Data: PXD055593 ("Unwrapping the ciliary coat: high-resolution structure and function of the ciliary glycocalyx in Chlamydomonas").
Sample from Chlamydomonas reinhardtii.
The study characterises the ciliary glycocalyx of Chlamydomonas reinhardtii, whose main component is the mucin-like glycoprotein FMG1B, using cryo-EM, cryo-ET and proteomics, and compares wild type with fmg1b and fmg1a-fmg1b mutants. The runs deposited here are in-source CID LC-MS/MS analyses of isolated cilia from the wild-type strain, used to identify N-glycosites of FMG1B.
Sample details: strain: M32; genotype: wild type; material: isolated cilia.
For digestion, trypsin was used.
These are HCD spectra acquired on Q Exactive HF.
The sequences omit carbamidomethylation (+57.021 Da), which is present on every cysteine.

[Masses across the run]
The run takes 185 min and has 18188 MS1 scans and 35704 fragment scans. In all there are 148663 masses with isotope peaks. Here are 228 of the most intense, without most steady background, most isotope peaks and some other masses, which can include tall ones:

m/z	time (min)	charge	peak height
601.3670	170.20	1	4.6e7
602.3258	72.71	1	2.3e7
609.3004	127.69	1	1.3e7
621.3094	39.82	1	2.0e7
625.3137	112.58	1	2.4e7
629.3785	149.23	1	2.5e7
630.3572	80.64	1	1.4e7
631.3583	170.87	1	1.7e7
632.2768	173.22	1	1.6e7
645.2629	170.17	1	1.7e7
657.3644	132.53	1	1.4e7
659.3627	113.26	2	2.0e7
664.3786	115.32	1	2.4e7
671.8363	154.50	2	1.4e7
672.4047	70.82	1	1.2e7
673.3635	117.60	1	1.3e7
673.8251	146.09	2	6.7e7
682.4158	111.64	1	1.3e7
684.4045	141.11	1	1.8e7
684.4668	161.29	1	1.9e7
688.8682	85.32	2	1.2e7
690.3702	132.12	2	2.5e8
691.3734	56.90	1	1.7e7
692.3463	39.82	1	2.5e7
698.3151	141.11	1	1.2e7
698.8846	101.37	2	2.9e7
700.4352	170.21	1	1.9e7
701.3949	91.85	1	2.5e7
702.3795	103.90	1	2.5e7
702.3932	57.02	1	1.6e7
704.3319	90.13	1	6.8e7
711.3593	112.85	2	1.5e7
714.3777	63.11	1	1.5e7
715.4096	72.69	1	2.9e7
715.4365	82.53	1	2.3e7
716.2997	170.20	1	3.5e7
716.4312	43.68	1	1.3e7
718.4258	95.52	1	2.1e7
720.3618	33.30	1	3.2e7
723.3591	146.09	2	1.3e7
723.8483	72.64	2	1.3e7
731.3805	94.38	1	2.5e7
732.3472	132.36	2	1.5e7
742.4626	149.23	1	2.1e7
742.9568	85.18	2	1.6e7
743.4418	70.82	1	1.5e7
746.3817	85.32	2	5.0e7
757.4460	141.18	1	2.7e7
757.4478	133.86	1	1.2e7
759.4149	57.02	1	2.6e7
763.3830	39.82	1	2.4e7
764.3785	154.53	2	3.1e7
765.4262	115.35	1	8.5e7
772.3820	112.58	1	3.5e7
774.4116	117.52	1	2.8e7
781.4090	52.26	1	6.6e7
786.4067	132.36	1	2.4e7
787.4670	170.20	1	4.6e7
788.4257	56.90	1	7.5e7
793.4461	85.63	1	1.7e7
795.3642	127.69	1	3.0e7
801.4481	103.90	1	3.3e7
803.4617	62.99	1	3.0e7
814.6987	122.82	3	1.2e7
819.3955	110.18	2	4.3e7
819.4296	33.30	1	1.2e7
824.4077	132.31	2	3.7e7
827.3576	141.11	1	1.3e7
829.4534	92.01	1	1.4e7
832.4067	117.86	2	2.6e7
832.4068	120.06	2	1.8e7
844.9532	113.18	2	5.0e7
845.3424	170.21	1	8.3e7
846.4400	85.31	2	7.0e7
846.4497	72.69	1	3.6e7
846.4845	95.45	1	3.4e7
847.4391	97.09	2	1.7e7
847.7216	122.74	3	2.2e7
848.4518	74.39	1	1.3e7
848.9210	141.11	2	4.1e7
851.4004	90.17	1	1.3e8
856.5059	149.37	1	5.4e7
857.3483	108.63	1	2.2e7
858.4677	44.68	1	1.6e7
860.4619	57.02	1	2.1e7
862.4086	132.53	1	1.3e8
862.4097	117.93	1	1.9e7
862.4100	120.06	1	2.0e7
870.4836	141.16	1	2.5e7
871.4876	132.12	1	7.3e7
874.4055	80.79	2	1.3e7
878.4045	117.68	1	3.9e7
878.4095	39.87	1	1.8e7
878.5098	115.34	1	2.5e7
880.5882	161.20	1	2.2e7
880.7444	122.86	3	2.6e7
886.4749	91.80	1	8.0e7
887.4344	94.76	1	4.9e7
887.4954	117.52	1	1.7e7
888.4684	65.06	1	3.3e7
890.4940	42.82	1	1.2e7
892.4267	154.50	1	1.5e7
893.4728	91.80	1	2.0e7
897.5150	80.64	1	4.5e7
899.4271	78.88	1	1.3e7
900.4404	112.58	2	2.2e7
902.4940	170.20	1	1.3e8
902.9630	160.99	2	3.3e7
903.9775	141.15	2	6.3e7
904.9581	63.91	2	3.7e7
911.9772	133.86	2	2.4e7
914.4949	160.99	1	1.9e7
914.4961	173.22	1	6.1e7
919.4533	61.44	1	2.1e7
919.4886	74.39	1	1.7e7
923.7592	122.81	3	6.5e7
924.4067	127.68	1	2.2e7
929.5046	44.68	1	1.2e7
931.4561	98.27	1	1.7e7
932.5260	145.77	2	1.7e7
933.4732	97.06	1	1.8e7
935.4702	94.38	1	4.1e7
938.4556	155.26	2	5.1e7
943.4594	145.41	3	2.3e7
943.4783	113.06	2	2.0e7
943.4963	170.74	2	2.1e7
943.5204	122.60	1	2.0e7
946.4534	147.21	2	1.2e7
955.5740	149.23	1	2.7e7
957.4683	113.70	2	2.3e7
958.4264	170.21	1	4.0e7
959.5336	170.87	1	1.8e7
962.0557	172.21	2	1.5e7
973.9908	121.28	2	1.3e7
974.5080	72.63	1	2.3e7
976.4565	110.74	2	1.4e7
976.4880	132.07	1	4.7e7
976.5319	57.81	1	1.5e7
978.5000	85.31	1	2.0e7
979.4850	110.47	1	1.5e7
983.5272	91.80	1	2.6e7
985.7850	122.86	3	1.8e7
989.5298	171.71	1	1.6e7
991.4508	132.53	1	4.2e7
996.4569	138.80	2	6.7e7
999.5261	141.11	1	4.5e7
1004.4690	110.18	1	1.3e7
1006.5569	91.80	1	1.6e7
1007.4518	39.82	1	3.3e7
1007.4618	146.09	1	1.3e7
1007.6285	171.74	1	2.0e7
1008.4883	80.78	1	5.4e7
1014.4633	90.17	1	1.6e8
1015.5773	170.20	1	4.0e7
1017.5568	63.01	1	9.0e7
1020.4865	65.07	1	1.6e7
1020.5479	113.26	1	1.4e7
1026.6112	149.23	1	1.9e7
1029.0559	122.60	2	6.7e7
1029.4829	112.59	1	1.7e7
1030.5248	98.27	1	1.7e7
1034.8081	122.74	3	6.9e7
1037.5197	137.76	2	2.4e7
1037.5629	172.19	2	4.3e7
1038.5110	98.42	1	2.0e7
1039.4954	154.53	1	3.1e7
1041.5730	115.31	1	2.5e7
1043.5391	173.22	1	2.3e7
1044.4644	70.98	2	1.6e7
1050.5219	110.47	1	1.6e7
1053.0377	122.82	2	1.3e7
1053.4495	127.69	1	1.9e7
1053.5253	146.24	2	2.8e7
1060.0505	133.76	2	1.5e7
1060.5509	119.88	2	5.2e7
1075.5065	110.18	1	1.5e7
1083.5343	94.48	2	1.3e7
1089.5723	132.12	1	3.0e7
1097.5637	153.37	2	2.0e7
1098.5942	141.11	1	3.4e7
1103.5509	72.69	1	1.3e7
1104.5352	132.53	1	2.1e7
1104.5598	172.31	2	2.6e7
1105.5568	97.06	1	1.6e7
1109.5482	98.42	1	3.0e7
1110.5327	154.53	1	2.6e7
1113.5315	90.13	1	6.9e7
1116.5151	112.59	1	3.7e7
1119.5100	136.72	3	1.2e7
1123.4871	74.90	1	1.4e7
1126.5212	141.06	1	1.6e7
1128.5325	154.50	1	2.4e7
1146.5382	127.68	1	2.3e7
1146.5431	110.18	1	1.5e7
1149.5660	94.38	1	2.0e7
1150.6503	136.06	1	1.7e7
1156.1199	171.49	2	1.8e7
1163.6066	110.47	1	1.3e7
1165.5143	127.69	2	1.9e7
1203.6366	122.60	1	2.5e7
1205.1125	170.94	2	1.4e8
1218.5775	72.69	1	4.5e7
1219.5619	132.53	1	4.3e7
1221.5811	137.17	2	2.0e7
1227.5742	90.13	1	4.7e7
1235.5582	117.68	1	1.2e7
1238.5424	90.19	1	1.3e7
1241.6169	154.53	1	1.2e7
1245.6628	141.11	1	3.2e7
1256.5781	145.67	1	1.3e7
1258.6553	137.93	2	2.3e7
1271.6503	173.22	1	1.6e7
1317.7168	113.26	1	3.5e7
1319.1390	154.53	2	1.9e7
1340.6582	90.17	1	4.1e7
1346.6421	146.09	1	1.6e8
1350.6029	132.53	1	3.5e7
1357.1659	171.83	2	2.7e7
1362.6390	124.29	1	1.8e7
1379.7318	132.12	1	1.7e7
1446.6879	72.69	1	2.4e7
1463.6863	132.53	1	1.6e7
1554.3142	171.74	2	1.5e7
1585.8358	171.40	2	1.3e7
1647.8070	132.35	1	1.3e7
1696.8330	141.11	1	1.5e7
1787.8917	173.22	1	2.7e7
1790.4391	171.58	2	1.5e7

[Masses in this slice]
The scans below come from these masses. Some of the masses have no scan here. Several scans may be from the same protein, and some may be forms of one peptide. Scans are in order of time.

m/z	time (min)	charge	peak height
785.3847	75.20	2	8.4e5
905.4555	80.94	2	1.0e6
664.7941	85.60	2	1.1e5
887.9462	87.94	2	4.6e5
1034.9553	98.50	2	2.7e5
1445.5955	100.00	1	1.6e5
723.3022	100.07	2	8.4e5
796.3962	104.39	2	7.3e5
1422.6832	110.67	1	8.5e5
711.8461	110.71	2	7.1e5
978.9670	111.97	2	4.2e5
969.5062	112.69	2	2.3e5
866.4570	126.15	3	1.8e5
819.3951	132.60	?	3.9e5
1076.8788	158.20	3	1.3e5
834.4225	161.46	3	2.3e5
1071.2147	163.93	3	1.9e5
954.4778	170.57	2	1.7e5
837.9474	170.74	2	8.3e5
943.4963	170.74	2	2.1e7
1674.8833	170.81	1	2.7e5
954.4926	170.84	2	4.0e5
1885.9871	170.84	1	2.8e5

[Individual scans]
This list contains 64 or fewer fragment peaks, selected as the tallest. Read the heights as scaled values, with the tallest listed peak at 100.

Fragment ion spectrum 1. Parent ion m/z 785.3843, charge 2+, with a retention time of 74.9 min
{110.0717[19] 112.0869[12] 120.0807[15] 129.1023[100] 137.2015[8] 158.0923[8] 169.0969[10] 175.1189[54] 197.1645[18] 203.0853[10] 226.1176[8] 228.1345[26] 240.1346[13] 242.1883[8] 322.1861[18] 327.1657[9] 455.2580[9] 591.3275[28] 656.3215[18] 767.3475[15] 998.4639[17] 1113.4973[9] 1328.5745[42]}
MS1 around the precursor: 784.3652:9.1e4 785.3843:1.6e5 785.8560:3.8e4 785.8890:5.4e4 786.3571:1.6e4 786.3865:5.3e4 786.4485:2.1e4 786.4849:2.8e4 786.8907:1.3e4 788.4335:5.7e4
Candidates:
#1 KISQDEYDAMITR	90%
Fragment assignments: 112.09 = immonium R-NH3 | 158.09 = y1-NH3 | 175.12 = y1 | 242.19 = b2 | 591.33 = y5 | 998.46 = y8 | 1113.50 = y9 | 1328.57 = y11

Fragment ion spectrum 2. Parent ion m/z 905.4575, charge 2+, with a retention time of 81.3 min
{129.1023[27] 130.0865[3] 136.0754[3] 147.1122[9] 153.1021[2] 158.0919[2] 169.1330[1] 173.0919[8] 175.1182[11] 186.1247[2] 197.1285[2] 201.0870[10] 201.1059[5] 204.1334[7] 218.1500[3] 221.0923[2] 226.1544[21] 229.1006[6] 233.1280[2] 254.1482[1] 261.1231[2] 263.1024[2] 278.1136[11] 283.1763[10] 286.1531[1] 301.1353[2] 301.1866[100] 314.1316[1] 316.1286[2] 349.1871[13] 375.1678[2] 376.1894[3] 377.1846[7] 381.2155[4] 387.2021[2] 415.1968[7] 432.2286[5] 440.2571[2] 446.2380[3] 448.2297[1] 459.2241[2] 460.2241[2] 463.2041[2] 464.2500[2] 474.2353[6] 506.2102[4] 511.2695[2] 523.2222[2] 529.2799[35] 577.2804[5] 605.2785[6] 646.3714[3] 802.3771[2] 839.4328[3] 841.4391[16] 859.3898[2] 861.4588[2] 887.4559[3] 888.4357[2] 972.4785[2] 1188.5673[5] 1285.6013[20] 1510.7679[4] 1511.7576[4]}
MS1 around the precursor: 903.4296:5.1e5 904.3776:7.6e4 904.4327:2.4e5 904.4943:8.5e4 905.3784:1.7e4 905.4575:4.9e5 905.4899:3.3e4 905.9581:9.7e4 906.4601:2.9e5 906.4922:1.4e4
Candidates:
#1 AEVPKPSEGIEYTYAR	99%
Fragment assignments: 136.08 = immonium Y | 158.09 = y1-NH3 | 173.09 = a2 | 175.12 = y1 | 201.09 = b2 | 448.23 = b9 2+ | 802.38 = y6 | 972.48 = y8 | 1188.57 = y10 | 1285.60 = y11 | 1510.77 = y13

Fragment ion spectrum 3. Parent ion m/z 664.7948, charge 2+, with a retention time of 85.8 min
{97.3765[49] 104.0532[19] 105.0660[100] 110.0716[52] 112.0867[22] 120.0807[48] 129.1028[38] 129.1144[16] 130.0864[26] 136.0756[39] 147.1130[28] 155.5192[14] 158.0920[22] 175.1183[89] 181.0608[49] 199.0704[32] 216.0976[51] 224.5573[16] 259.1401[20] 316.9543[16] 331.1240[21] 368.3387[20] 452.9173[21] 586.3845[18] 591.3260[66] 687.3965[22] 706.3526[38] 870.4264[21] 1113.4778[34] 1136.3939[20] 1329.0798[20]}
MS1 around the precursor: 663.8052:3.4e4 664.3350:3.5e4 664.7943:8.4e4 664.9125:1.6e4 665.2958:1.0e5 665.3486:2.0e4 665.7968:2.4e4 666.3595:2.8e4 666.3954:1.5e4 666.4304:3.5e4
Against scan 1, this peptide measures about 241.18 Da lighter. Recurring here: that scan's y1, y5 and y9.
Candidates:
#1 SQDEYDAMITR	99%
Fragment assignments: 104.05 = immonium M | 112.09 = immonium R-NH3 | 129.11 = immonium R | 136.08 = immonium Y | 158.09 = y1-NH3 | 175.12 = y1 | 199.07 = b2-NH3 | 216.10 = b2 | 259.14 = y2-NH3 | 331.12 = b3 | 591.33 = y5 | 706.35 = y6 | 1113.48 = y9

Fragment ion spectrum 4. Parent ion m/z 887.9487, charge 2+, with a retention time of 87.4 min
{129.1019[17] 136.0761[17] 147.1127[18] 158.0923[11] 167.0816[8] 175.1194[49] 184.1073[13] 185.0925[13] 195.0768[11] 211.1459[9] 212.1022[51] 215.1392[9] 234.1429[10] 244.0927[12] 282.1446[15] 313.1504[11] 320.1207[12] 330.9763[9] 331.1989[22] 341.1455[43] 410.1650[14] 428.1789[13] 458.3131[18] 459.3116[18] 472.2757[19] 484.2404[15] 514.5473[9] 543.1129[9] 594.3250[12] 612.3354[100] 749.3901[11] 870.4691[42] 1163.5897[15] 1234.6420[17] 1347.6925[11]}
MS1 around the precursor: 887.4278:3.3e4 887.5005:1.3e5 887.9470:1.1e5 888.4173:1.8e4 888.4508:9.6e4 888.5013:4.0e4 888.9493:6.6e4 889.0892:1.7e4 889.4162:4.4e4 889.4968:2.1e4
Candidates:
#1 PNESLAPMSVHPPSPSK	99%
Fragment assignments: 129.10 = y1-H2O | 147.11 = y1 | 167.08 = int. PS-H2O | 184.11 = a2 | 185.09 = int. PS | 195.08 = b2-NH3 | 212.10 = b2 | 234.14 = y2 | 244.09 = int. NE | 282.14 = int. PPS | 313.15 = a3 | 331.20 = y3 | 341.15 = b3 | 410.17 = b4-H2O | 428.18 = b4 | 594.33 = y6-H2O | 612.34 = y6 | 749.39 = y7 | 1163.59 = y11 | 1234.64 = y12 | 1347.69 = y13

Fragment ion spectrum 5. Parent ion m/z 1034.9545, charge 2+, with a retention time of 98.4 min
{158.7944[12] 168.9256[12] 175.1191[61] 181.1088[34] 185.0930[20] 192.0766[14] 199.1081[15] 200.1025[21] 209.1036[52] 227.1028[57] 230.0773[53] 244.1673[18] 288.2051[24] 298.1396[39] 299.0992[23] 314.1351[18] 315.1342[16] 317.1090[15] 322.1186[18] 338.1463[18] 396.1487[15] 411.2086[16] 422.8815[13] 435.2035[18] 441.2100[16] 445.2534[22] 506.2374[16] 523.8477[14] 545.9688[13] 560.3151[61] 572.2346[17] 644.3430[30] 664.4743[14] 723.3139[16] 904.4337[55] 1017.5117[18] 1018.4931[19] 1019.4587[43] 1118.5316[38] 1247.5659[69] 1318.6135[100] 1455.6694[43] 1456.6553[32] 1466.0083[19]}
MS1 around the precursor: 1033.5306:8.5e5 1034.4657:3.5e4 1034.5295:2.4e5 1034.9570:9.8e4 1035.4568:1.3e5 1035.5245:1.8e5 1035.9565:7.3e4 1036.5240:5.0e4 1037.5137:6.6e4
Candidates:
#1 NDSPEAHAEVDEMAQAQAR	99%
Fragment assignments: 175.12 = y1 | 181.11 = int. AH-CO | 185.09 = int. SP | 199.11 = int. PE-CO | 200.10 = int. AQ | 209.10 = int. AH | 227.10 = int. PE | 230.08 = b2 | 298.14 = int. PEA | 299.10 = b3-H2O | 314.14 = int. SPE | 317.11 = b3 | 338.15 = int. EAH | 396.15 = b4-H2O | 445.25 = y4 | 506.24 = int. PEAHA | 644.34 = y6 | 904.43 = y8 | 1019.46 = y9 | 1118.53 = y10 | 1247.57 = y11 | 1318.61 = y12 | 1455.67 = y13

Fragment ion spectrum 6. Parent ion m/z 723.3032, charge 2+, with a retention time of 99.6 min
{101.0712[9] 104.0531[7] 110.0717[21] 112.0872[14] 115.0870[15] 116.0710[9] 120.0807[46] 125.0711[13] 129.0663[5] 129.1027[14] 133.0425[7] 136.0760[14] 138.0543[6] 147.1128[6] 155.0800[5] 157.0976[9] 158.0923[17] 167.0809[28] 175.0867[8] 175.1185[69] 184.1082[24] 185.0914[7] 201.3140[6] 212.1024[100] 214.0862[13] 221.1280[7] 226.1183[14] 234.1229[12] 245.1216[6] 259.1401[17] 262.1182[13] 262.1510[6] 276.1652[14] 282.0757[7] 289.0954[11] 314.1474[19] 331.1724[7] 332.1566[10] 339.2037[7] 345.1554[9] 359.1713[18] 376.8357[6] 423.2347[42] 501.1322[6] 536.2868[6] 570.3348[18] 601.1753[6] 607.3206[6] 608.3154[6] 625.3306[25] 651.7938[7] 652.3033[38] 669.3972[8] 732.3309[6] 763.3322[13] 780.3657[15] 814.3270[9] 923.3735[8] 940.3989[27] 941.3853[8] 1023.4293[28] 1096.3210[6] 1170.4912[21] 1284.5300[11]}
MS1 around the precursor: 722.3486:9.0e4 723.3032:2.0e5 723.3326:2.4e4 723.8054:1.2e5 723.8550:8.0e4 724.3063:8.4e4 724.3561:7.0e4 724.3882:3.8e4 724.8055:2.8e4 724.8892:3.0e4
Candidates:
#1 PNFM[+15.9949]CQGGDFTR	99%
Fragment assignments: 101.07 = immonium Q | 104.05 = immonium M | 112.09 = immonium R-NH3 | 120.08 = immonium F | 133.04 = immonium C(cam) | 158.09 = y1-NH3 | 175.12 = y1 | 184.11 = a2 | 212.10 = b2 | 234.12 = int. NF-CO | 259.14 = y2-NH3 | 262.12 = int. NF | 276.17 = y2 | 289.10 = int. CQ | 331.17 = a3 | 359.17 = b3 | 423.23 = y3 | 652.30 = y6 | 763.33 = y7-NH3 | 780.37 = y7 | 923.37 = y8-NH3 | 940.40 = y8 | 1023.43 = y9-CH4SO | 1170.49 = y10-CH4SO

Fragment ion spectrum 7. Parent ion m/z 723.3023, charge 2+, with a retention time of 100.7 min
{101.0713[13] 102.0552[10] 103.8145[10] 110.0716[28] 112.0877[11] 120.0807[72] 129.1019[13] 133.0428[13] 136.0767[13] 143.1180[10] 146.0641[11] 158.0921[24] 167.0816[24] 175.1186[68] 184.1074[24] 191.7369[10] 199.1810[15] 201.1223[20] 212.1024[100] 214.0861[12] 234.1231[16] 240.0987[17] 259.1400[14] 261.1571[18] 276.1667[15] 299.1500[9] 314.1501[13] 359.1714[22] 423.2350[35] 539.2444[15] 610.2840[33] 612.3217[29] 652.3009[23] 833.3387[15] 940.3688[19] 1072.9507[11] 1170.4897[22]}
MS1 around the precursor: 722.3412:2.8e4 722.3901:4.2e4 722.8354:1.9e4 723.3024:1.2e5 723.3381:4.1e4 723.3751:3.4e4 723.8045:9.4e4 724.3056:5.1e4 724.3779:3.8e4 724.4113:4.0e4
Same precursor as scan 6. Recurring here: that scan's b2, b3, y1, y2, y3 and y6.
Candidates:
#1 PNFM[+15.9949]CQGGDFTR	99%
Fragment assignments: 101.07 = immonium Q | 112.09 = immonium R-NH3 | 120.08 = immonium F | 133.04 = immonium C(cam) | 158.09 = y1-NH3 | 175.12 = y1 | 184.11 = a2 | 212.10 = b2 | 259.14 = y2-NH3 | 276.17 = y2 | 359.17 = b3 | 423.24 = y3 | 652.30 = y6

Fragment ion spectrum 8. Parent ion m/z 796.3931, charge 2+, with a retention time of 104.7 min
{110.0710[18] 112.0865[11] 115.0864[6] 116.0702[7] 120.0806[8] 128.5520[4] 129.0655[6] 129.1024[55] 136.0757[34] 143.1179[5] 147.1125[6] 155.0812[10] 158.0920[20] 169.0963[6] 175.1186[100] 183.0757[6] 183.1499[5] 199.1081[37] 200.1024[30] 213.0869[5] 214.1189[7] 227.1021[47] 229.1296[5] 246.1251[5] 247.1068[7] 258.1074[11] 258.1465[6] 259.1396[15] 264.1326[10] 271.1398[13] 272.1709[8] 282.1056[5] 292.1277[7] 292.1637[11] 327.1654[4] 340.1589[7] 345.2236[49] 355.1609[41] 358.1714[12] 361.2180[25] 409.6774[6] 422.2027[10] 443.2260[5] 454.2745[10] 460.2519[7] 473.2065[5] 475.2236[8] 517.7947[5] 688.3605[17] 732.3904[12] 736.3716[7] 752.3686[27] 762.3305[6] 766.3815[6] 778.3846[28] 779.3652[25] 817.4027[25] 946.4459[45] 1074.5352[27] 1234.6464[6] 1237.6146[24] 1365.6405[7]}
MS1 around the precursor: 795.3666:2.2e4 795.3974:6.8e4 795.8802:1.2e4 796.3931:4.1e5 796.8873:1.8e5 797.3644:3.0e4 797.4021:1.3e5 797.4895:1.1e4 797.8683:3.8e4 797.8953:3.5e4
Candidates:
#1 PEQYKEEEVDAVR	99%
Fragment assignments: 112.09 = immonium R-NH3 | 136.08 = immonium Y | 158.09 = y1-NH3 | 175.12 = y1 | 199.11 = a2 | 227.10 = b2 | 258.11 = int. EQ | 258.15 = int. KE | 264.13 = int. QY-CO | 292.13 = int. QY | 292.16 = int. YK | 327.17 = a3 | 345.22 = y3 | 355.16 = b3 | 443.23 = y4-NH3 | 460.25 = y4 | 688.36 = y6 | 817.40 = y7 | 946.45 = y8 | 1074.54 = y9

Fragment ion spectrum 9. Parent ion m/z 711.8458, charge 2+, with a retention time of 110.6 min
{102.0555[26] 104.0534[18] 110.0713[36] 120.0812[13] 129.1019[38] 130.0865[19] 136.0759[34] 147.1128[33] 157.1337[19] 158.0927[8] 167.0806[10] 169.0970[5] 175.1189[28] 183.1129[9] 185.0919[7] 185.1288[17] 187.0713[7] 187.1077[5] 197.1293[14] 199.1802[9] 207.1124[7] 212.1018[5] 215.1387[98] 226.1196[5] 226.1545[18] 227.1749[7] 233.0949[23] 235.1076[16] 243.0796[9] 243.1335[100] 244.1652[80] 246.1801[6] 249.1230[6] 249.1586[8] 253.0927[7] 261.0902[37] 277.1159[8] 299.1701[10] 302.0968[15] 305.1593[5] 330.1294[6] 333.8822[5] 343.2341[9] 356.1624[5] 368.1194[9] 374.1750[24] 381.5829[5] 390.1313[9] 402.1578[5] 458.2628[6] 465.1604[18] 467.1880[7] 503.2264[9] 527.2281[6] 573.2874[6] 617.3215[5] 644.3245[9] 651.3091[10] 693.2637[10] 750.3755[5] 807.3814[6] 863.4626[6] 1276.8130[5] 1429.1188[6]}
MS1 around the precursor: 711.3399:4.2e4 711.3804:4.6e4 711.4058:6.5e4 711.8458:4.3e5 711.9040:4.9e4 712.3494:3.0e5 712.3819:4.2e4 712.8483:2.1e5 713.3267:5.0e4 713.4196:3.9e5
Candidates:
#1 IEMELYADDVPK	99%
Fragment assignments: 102.06 = immonium E | 104.05 = immonium M | 129.10 = y1-H2O | 130.09 = y1-NH3 | 136.08 = immonium Y | 147.11 = y1 | 187.07 = int. AD | 197.13 = int. VP | 207.11 = int. YA-CO | 215.14 = a2 | 226.15 = y2-H2O | 233.09 = int. EM-CO | 235.11 = int. YA | 243.08 = int. EM-H2O | 243.13 = b2 | 244.17 = y2 | 261.09 = int. EM | 302.10 = int. ADD | 330.13 = int. DDV | 343.23 = y3 | 356.16 = b3-H2O | 374.18 = b3 | 390.13 = int. EME | 458.26 = y4 | 465.16 = int. YADD | 573.29 = y5 | 644.32 = y6 | 807.38 = y7

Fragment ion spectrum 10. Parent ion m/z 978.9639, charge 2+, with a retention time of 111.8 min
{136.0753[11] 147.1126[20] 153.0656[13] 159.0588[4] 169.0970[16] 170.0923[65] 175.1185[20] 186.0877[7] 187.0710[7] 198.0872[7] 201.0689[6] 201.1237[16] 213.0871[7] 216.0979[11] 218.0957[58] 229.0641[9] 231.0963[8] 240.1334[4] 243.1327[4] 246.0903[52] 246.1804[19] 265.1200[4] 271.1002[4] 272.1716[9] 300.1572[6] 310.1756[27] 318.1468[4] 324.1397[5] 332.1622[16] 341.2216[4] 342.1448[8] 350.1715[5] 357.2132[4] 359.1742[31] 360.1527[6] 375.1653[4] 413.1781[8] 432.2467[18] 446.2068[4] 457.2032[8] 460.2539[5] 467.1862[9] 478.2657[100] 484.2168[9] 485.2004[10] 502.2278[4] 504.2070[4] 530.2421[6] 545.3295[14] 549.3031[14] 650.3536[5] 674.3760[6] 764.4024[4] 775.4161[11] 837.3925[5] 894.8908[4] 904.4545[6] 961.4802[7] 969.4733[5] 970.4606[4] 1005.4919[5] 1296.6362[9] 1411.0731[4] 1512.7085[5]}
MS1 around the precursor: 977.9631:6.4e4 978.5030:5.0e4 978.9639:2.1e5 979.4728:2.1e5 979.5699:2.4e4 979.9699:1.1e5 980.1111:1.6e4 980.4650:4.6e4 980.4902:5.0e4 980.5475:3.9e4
Candidates:
#1 NMLSSQGSFTETELGEVK	99%
Fragment assignments: 147.11 = y1 | 218.10 = a2 | 229.06 = b2-NH3 | 246.09 = b2 | 246.18 = y2 | 300.16 = int. ELG | 332.16 = int. MLS | 342.14 = b3-NH3 | 357.21 = y3-H2O | 359.17 = b3 | 360.15 = int. SSQG | 432.25 = y4 | 446.21 = b4 | 545.33 = y5 | 674.38 = y6 | 775.42 = y7 | 904.45 = y8 | 970.46 = p-NH3 2+ | 1005.49 = y9 | 1296.64 = y12

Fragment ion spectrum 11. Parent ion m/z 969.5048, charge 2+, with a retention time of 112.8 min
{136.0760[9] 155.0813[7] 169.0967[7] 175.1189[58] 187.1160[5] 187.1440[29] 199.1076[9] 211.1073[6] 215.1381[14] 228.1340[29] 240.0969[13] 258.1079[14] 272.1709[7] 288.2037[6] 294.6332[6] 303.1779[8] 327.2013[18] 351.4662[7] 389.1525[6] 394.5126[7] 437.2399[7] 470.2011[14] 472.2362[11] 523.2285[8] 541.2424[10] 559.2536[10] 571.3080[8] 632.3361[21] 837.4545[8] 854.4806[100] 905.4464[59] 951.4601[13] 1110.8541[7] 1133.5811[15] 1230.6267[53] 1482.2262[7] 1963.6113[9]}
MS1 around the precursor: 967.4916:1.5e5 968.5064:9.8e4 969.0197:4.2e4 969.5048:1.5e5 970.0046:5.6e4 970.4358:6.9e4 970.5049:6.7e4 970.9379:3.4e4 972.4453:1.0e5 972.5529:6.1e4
Candidates:
#1 TIEQVHPPELYVEVER	90%
Fragment assignments: 136.08 = immonium Y | 175.12 = y1 | 187.14 = a2 | 215.14 = b2 | 437.24 = int. PPEL | 472.24 = b4 | 571.31 = b5 | 1133.58 = y9 | 1230.63 = y10

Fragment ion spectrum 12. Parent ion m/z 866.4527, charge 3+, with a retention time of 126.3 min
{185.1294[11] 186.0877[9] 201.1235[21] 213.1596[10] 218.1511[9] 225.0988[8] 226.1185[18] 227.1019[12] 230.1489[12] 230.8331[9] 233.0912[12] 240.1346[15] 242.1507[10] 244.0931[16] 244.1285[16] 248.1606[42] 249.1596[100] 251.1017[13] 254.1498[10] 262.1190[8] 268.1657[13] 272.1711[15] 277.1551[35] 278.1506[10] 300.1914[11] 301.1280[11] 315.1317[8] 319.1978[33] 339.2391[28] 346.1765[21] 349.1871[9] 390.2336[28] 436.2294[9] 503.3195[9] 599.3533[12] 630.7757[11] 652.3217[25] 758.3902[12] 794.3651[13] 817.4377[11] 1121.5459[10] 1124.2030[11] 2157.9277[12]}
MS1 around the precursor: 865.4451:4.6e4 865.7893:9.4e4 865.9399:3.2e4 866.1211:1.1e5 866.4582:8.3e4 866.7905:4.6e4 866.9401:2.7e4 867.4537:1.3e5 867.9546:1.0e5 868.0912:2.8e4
Candidates:
#1 LYSANEDKDTVYHSGISLVIAATK selected as M+2	55%
Fragment assignments: 226.12 = int. AAT-H2O | 230.15 = y2-H2O | 244.13 = int. AAT | 248.16 = y2 | 249.16 = a2 | 277.16 = b2 | 300.19 = int. SLV | 315.13 = int. ANE | 319.20 = y3 | 346.18 = b3-H2O | 390.23 = y4 | 503.32 = y5

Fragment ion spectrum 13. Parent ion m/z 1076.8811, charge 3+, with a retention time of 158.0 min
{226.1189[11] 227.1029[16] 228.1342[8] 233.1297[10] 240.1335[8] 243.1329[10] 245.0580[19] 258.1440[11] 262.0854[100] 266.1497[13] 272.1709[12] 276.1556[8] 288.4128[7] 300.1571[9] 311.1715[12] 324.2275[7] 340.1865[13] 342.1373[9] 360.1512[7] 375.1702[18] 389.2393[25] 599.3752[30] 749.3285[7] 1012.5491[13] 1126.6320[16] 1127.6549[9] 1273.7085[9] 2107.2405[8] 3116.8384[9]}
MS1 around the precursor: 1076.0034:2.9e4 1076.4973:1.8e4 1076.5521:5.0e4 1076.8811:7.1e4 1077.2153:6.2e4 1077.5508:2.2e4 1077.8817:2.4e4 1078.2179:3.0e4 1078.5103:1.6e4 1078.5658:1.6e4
Candidates:
#1 NM[+15.9949]LSSQGSFTETELGEVKFPEISTPILEK selected as M+1	90%
Fragment assignments: 227.10 = int. PE | 243.13 = int. EL | 245.06 = b2-NH3 | 258.14 = y2-H2O | 262.09 = b2 | 276.16 = y2 | 300.16 = int. ELG | 311.17 = b3-CH4SO | 324.23 = int. PIL | 340.19 = int. PEI | 360.15 = int. SSQG | 375.17 = b3 | 389.24 = y3 | 599.38 = y5 | 1012.55 = y9-NH3 | 1126.63 = y10 | 1273.71 = y11

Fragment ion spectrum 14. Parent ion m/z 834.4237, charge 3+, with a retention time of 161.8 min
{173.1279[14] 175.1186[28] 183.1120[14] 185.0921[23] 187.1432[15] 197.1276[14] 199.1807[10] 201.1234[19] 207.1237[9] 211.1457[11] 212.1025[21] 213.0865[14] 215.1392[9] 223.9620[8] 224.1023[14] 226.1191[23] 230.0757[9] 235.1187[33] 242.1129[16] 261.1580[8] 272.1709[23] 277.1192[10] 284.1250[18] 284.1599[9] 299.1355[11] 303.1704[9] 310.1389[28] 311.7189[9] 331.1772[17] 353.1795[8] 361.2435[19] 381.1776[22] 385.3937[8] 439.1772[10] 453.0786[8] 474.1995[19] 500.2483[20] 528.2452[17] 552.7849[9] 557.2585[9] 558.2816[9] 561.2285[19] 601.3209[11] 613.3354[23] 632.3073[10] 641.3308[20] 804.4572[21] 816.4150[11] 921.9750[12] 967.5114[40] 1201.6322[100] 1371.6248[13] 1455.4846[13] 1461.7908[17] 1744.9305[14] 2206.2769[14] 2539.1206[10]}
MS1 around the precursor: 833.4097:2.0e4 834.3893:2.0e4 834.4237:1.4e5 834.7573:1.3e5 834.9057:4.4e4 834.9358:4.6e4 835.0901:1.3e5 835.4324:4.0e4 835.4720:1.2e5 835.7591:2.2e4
Candidates:
#1 SPGGFDVPPDAFLPHYSLASLGTR	90%
Fragment assignments: 175.12 = y1 | 185.09 = b2 | 212.10 = int. PGG | 224.10 = b3-H2O | 242.11 = b3 | 284.13 = int. PDA | 299.14 = b4 | 310.14 = int. PPD | 381.18 = int. PPDA | 474.20 = int. PGGFD | 528.25 = int. PPDAF | 552.78 = y10 2+ | 561.23 = b6 | 601.32 = y11 2+ | 641.33 = int. PPDAFL | 804.46 = y8 | 967.51 = y9 | 1201.63 = y11 | 1461.79 = y13

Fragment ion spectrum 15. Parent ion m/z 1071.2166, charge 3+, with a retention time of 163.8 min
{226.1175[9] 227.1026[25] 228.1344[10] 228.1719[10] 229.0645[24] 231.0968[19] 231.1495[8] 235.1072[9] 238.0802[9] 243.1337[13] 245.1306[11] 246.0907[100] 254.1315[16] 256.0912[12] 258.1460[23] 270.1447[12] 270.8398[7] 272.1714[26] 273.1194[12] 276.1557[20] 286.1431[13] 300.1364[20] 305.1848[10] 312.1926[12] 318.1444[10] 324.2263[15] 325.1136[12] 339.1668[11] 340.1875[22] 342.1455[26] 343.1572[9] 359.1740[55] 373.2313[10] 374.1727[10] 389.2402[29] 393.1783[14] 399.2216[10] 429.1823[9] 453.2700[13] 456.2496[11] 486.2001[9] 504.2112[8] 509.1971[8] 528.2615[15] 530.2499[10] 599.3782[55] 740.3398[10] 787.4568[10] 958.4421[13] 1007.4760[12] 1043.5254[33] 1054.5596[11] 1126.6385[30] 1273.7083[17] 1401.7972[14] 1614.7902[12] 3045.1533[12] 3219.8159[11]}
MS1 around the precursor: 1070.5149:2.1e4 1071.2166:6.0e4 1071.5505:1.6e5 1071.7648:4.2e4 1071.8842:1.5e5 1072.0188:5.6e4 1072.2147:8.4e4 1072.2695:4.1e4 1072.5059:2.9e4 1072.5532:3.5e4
Relative to scan 10, this peptide measures about 1254.71 Da heavier. The peaks in common include scan 10's b2 and b3. Shifted by that mass: that scan's y1 to 1401.80 (y12 here).
Candidates:
#1 NMLSSQGSFTETELGEVKFPEISTPILEK	90%
Fragment assignments: 227.10 = int. PE | 228.17 = int. VK | 229.06 = b2-NH3 | 231.10 = int. TE | 235.11 = int. SF | 243.13 = int. EL | 245.13 = int. ML | 246.09 = b2 | 258.15 = y2-H2O | 273.12 = int. SQG | 276.16 = y2 | 312.19 = int. TPI | 324.23 = int. PIL | 340.19 = int. PEI | 342.15 = b3-NH3 | 359.17 = b3 | 374.17 = int. FPE | 389.24 = y3 | 393.18 = int. GSFT | 399.22 = int. LGEV | 429.18 = b4-NH3 | 453.27 = int. PILE | 599.38 = y5 | 787.46 = y7 | 1126.64 = y10 | 1273.71 = y11 | 1401.80 = y12

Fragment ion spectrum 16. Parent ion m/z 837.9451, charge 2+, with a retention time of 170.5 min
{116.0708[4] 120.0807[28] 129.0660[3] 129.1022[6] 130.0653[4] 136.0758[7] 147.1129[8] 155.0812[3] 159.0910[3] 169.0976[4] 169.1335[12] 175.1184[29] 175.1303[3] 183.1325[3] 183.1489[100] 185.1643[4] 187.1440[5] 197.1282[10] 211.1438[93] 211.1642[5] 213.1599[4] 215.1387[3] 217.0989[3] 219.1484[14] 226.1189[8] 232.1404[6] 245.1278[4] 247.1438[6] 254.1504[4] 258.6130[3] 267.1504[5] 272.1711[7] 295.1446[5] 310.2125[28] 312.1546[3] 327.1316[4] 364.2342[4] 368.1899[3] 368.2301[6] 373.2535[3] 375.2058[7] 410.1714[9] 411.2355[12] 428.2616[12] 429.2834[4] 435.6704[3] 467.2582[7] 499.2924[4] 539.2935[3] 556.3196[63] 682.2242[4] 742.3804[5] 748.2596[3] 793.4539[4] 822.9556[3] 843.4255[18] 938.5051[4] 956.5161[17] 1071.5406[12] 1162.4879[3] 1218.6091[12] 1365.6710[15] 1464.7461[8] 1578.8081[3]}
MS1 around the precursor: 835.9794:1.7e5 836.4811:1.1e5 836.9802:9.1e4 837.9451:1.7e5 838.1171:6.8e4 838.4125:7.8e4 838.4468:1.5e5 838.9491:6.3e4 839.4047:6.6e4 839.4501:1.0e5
Candidates:
#1 PIVFFDITADGAPVGR	99%
Fragment assignments: 120.08 = immonium F | 129.07 = int. GA | 169.10 = int. AP | 169.13 = int. PV-CO | 175.12 = y1 | 183.15 = a2 | 185.16 = int. IV-CO | 187.14 = int. IT-CO | 197.13 = int. PV | 211.14 = b2 | 213.16 = int. IV | 215.14 = int. IT | 219.15 = int. VF-CO | 226.12 = int. GAP | 232.14 = y2 | 247.14 = int. VF | 254.15 = int. PVG | 267.15 = int. FF-CO | 295.14 = int. FF | 310.21 = b3 | 410.17 = int. FFD | 411.24 = y4-NH3 | 428.26 = y4 | 499.29 = y5 | 539.29 = y6-NH3 | 556.32 = y6 | 742.38 = y8 | 843.43 = y9 | 938.51 = y10-H2O | 956.52 = y10 | 1071.54 = y11 | 1218.61 = y12 | 1365.67 = y13 | 1464.75 = y14

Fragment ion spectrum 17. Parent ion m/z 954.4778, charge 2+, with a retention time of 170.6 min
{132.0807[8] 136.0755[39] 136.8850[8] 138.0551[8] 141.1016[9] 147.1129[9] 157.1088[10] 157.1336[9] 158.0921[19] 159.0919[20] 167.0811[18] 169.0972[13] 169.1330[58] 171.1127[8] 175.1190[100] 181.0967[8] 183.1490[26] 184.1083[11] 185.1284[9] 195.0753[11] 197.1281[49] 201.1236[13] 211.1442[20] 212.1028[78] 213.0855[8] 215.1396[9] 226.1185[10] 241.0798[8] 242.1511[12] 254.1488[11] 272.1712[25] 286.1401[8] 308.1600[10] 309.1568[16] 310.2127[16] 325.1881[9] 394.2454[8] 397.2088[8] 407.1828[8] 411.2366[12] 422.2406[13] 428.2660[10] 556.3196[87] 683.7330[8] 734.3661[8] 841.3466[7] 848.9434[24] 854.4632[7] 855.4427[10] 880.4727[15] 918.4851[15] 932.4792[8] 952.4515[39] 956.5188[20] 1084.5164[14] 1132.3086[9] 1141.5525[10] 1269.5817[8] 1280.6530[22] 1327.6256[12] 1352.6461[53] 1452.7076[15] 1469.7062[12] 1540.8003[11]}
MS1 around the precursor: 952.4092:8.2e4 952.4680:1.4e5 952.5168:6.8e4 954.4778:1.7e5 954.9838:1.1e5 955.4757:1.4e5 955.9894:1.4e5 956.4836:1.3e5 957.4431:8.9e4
Candidates:
#1 PNPIVFFDITADGAPVGR + a sodium ion in place of a proton (+21.982 Da) (site open)	40%
Fragment assignments: 141.10 = int. AP-CO | 157.11 = y1-H2O | 158.09 = y1-NH3 | 169.10 = int. AP | 169.13 = int. PV-CO | 175.12 = y1 | 183.15 = int. PI-CO | 184.11 = a2 | 195.08 = b2-NH3 | 197.13 = int. PV | 211.14 = int. PI | 212.10 = b2 | 215.14 = int. IT | 226.12 = int. GAP | 254.15 = int. PVG | 309.16 = b3 | 310.21 = int. PIV | 325.19 = int. NPI | 394.25 = a4 | 411.24 = y4-NH3 | 422.24 = b4 | 428.27 = y4 | 556.32 = y6 | 848.94 = y16 2+ | 952.45 = b8 | 956.52 = y10 | 1352.65 = b12 | 1469.71 = y14-NH3

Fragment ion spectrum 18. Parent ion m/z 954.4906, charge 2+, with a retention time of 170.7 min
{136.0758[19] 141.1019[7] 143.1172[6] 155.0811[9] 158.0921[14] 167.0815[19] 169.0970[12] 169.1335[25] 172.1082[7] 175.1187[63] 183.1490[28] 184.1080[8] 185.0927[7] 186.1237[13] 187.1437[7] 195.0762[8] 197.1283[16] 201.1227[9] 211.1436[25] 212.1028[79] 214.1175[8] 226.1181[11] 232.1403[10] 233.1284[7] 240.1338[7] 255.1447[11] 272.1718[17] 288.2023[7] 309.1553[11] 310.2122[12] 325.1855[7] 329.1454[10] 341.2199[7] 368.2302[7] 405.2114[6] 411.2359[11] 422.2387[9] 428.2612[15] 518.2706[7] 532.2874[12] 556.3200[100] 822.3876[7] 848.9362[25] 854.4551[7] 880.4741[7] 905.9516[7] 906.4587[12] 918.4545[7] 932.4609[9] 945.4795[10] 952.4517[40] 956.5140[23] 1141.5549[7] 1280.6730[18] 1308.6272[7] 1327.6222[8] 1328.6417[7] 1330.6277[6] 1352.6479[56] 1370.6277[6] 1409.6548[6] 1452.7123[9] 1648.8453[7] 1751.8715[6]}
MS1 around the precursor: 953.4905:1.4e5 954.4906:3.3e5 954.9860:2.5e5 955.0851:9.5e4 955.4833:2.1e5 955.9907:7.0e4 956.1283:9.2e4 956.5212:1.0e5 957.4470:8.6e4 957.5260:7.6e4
Against scan 16, this peptide measures about 233.09 Da heavier. Recurring here: scan 16's y1, y2, y4, y6 and y10.
Candidates:
#1 PNPIVFFDITADGAPVGR with a sodium ion in place of a proton (+21.982 Da) (unlocalised)	90%
Fragment assignments: 141.10 = int. AP-CO | 158.09 = y1-NH3 | 169.10 = int. AP | 169.13 = int. PV-CO | 175.12 = y1 | 183.15 = int. PI-CO | 184.11 = a2 | 195.08 = b2-NH3 | 197.13 = int. PV | 211.14 = int. PI | 212.10 = b2 | 226.12 = int. GAP | 232.14 = y2 | 309.16 = b3 | 310.21 = int. PIV | 325.19 = int. NPI | 405.21 = b4-NH3 | 411.24 = y4-NH3 | 422.24 = b4 | 428.26 = y4 | 556.32 = y6 | 848.94 = y16 2+ | 905.95 = y17 2+ | 906.46 = y17 2+ M+1 | 945.48 = p-H2O 2+ | 952.45 = b8 | 956.51 = y10 | 1352.65 = b12 | 1370.63 = y13-NH3

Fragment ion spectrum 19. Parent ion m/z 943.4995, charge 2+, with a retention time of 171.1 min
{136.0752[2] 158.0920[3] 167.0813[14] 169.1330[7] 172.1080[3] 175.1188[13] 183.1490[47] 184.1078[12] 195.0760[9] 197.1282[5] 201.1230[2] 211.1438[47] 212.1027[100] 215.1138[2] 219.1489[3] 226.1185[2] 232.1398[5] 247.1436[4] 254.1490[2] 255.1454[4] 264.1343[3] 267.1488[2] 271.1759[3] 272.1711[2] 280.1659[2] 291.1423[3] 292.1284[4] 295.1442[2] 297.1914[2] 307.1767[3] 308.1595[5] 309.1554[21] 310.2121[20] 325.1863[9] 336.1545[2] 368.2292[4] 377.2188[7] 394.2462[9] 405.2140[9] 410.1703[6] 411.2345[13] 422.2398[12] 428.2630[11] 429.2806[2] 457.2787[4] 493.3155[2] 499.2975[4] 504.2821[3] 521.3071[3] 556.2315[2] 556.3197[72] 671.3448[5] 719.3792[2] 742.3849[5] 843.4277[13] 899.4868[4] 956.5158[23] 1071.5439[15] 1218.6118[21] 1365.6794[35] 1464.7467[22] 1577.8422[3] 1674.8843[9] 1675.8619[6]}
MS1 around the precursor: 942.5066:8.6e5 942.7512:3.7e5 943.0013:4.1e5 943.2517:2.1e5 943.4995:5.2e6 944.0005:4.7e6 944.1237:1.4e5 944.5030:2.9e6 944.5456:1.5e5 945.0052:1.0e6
Relative to scan 18, this peptide measures about 21.98 Da lighter. Shared peaks include scan 18's b2, b3, b4, y1, y2, y4, y6 and y10.
Candidates:
#1 PNPIVFFDITADGAPVGR	98%
Fragment assignments: 158.09 = y1-NH3 | 169.13 = int. PV-CO | 175.12 = y1 | 183.15 = int. PI-CO | 184.11 = a2 | 195.08 = b2-NH3 | 197.13 = int. PV | 211.14 = int. PI | 212.10 = b2 | 215.11 = y2-NH3 | 219.15 = int. VF-CO | 226.12 = int. GAP | 232.14 = y2 | 247.14 = int. VF | 254.15 = int. PVG | 267.15 = int. FF-CO | 291.14 = b3-H2O | 292.13 = b3-NH3 | 295.14 = int. FF | 309.16 = b3 | 310.21 = int. PIV | 325.19 = int. NPI | 394.25 = a4 | 405.21 = b4-NH3 | 410.17 = int. FFD | 411.23 = y4-NH3 | 422.24 = b4 | 428.26 = y4 | 457.28 = int. PIVF | 493.32 = a5 | 499.30 = y5 | 504.28 = b5-NH3 | 521.31 = b5 | 556.32 = y6 | 671.34 = y7 | 719.38 = int. PIVFFD | 742.38 = y8 | 843.43 = y9 | 956.52 = y10 | 1071.54 = y11 | 1218.61 = y12 | 1365.68 = y13 | 1464.75 = y14 | 1577.84 = y15 | 1674.88 = y16

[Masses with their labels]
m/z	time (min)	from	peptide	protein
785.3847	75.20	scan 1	KISQDEYDAMITR	Uncharacterized protein (A0A2K3DB52)
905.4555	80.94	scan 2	AEVPKPSEGIEYTYAR	D1BLIC
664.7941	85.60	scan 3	SQDEYDAMITR	Uncharacterized protein (A0A2K3DB52)
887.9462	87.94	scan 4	PNESLAPMSVHPPSPSK	Uncharacterized protein (A0A2K3DB52)
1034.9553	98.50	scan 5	NDSPEAHAEVDEMAQAQAR	Uncharacterized protein (A0A2K3DB52)
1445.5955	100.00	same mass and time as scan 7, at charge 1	PNFM[+15.9949]CQGGDFTR	cyp1
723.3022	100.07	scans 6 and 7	PNFM[+15.9949]CQGGDFTR	cyp1
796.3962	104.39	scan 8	PEQYKEEEVDAVR	D1BLIC
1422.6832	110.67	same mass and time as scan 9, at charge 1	IEMELYADDVPK	cyp1
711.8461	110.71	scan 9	IEMELYADDVPK	cyp1
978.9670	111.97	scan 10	NMLSSQGSFTETELGEVK	Elongin-C (A8JCS9)
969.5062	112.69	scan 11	TIEQVHPPELYVEVER	PhoD-like phosphatase domain-containing protein (A0A2K3E7N7)
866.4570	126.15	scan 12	LYSANEDKDTVYHSGISLVIAATK selected as M+2 (uncertain)	D1BLIC, if the peptide is right
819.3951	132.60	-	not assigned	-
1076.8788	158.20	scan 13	NM[+15.9949]LSSQGSFTETELGEVKFPEISTPILEK selected as M+1	Elongin-C (A8JCS9)
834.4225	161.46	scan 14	SPGGFDVPPDAFLPHYSLASLGTR	PhoD-like phosphatase domain-containing protein (A0A2K3E7N7)
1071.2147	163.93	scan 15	NMLSSQGSFTETELGEVKFPEISTPILEK	Elongin-C (A8JCS9)
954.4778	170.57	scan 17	PNPIVFFDITADGAPVGR with a sodium ion in place of a proton (+21.982 Da) (unlocalised) (only a guess)	cyp1, if the peptide is right
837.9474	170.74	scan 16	PIVFFDITADGAPVGR	cyp1
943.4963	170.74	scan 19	PNPIVFFDITADGAPVGR	cyp1
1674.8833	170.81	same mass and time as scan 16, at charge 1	PIVFFDITADGAPVGR	cyp1
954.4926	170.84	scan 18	PNPIVFFDITADGAPVGR and a sodium ion in place of a proton (+21.982 Da), position not fixed by the fragments	cyp1
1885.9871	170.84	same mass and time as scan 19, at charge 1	PNPIVFFDITADGAPVGR	cyp1

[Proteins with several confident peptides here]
- Scans 1, 3, 4 and 5: 4 peptides of Uncharacterized protein (CHLRE_10g450450v5, A0A2K3DB52). These scans cover residues 289-307, 358-374 and 435-447 of its 524 residues.
- Scans 2 and 8: 2 peptides of Cytoplasmic dynein 2 light intermediate chain 1 (D1BLIC, Q7XA07). These scans cover residues 66-81 and 345-357 of its 427 residues. Scan 12 may belong here too.
- Scans 6, 7, 9, 16, 18 and 19: 4 peptides of Peptidyl-prolyl cis-trans isomerase (cyp1, O65104). These scans cover residues 2-31 and 65-76 of its 172 residues. Scan 17 may belong here too.
- Scans 10, 13 and 15: 2 peptides of Elongin-C (CHLRE_01g061442v5, A8JCS9). These scans cover residues 31-59 of its 100 residues.
- Scans 11 and 14: 2 peptides of PhoD-like phosphatase domain-containing protein (CHLRE_01g045150v5, A0A2K3E7N7). These scans cover residues 8-31 and 348-363 of its 634 residues.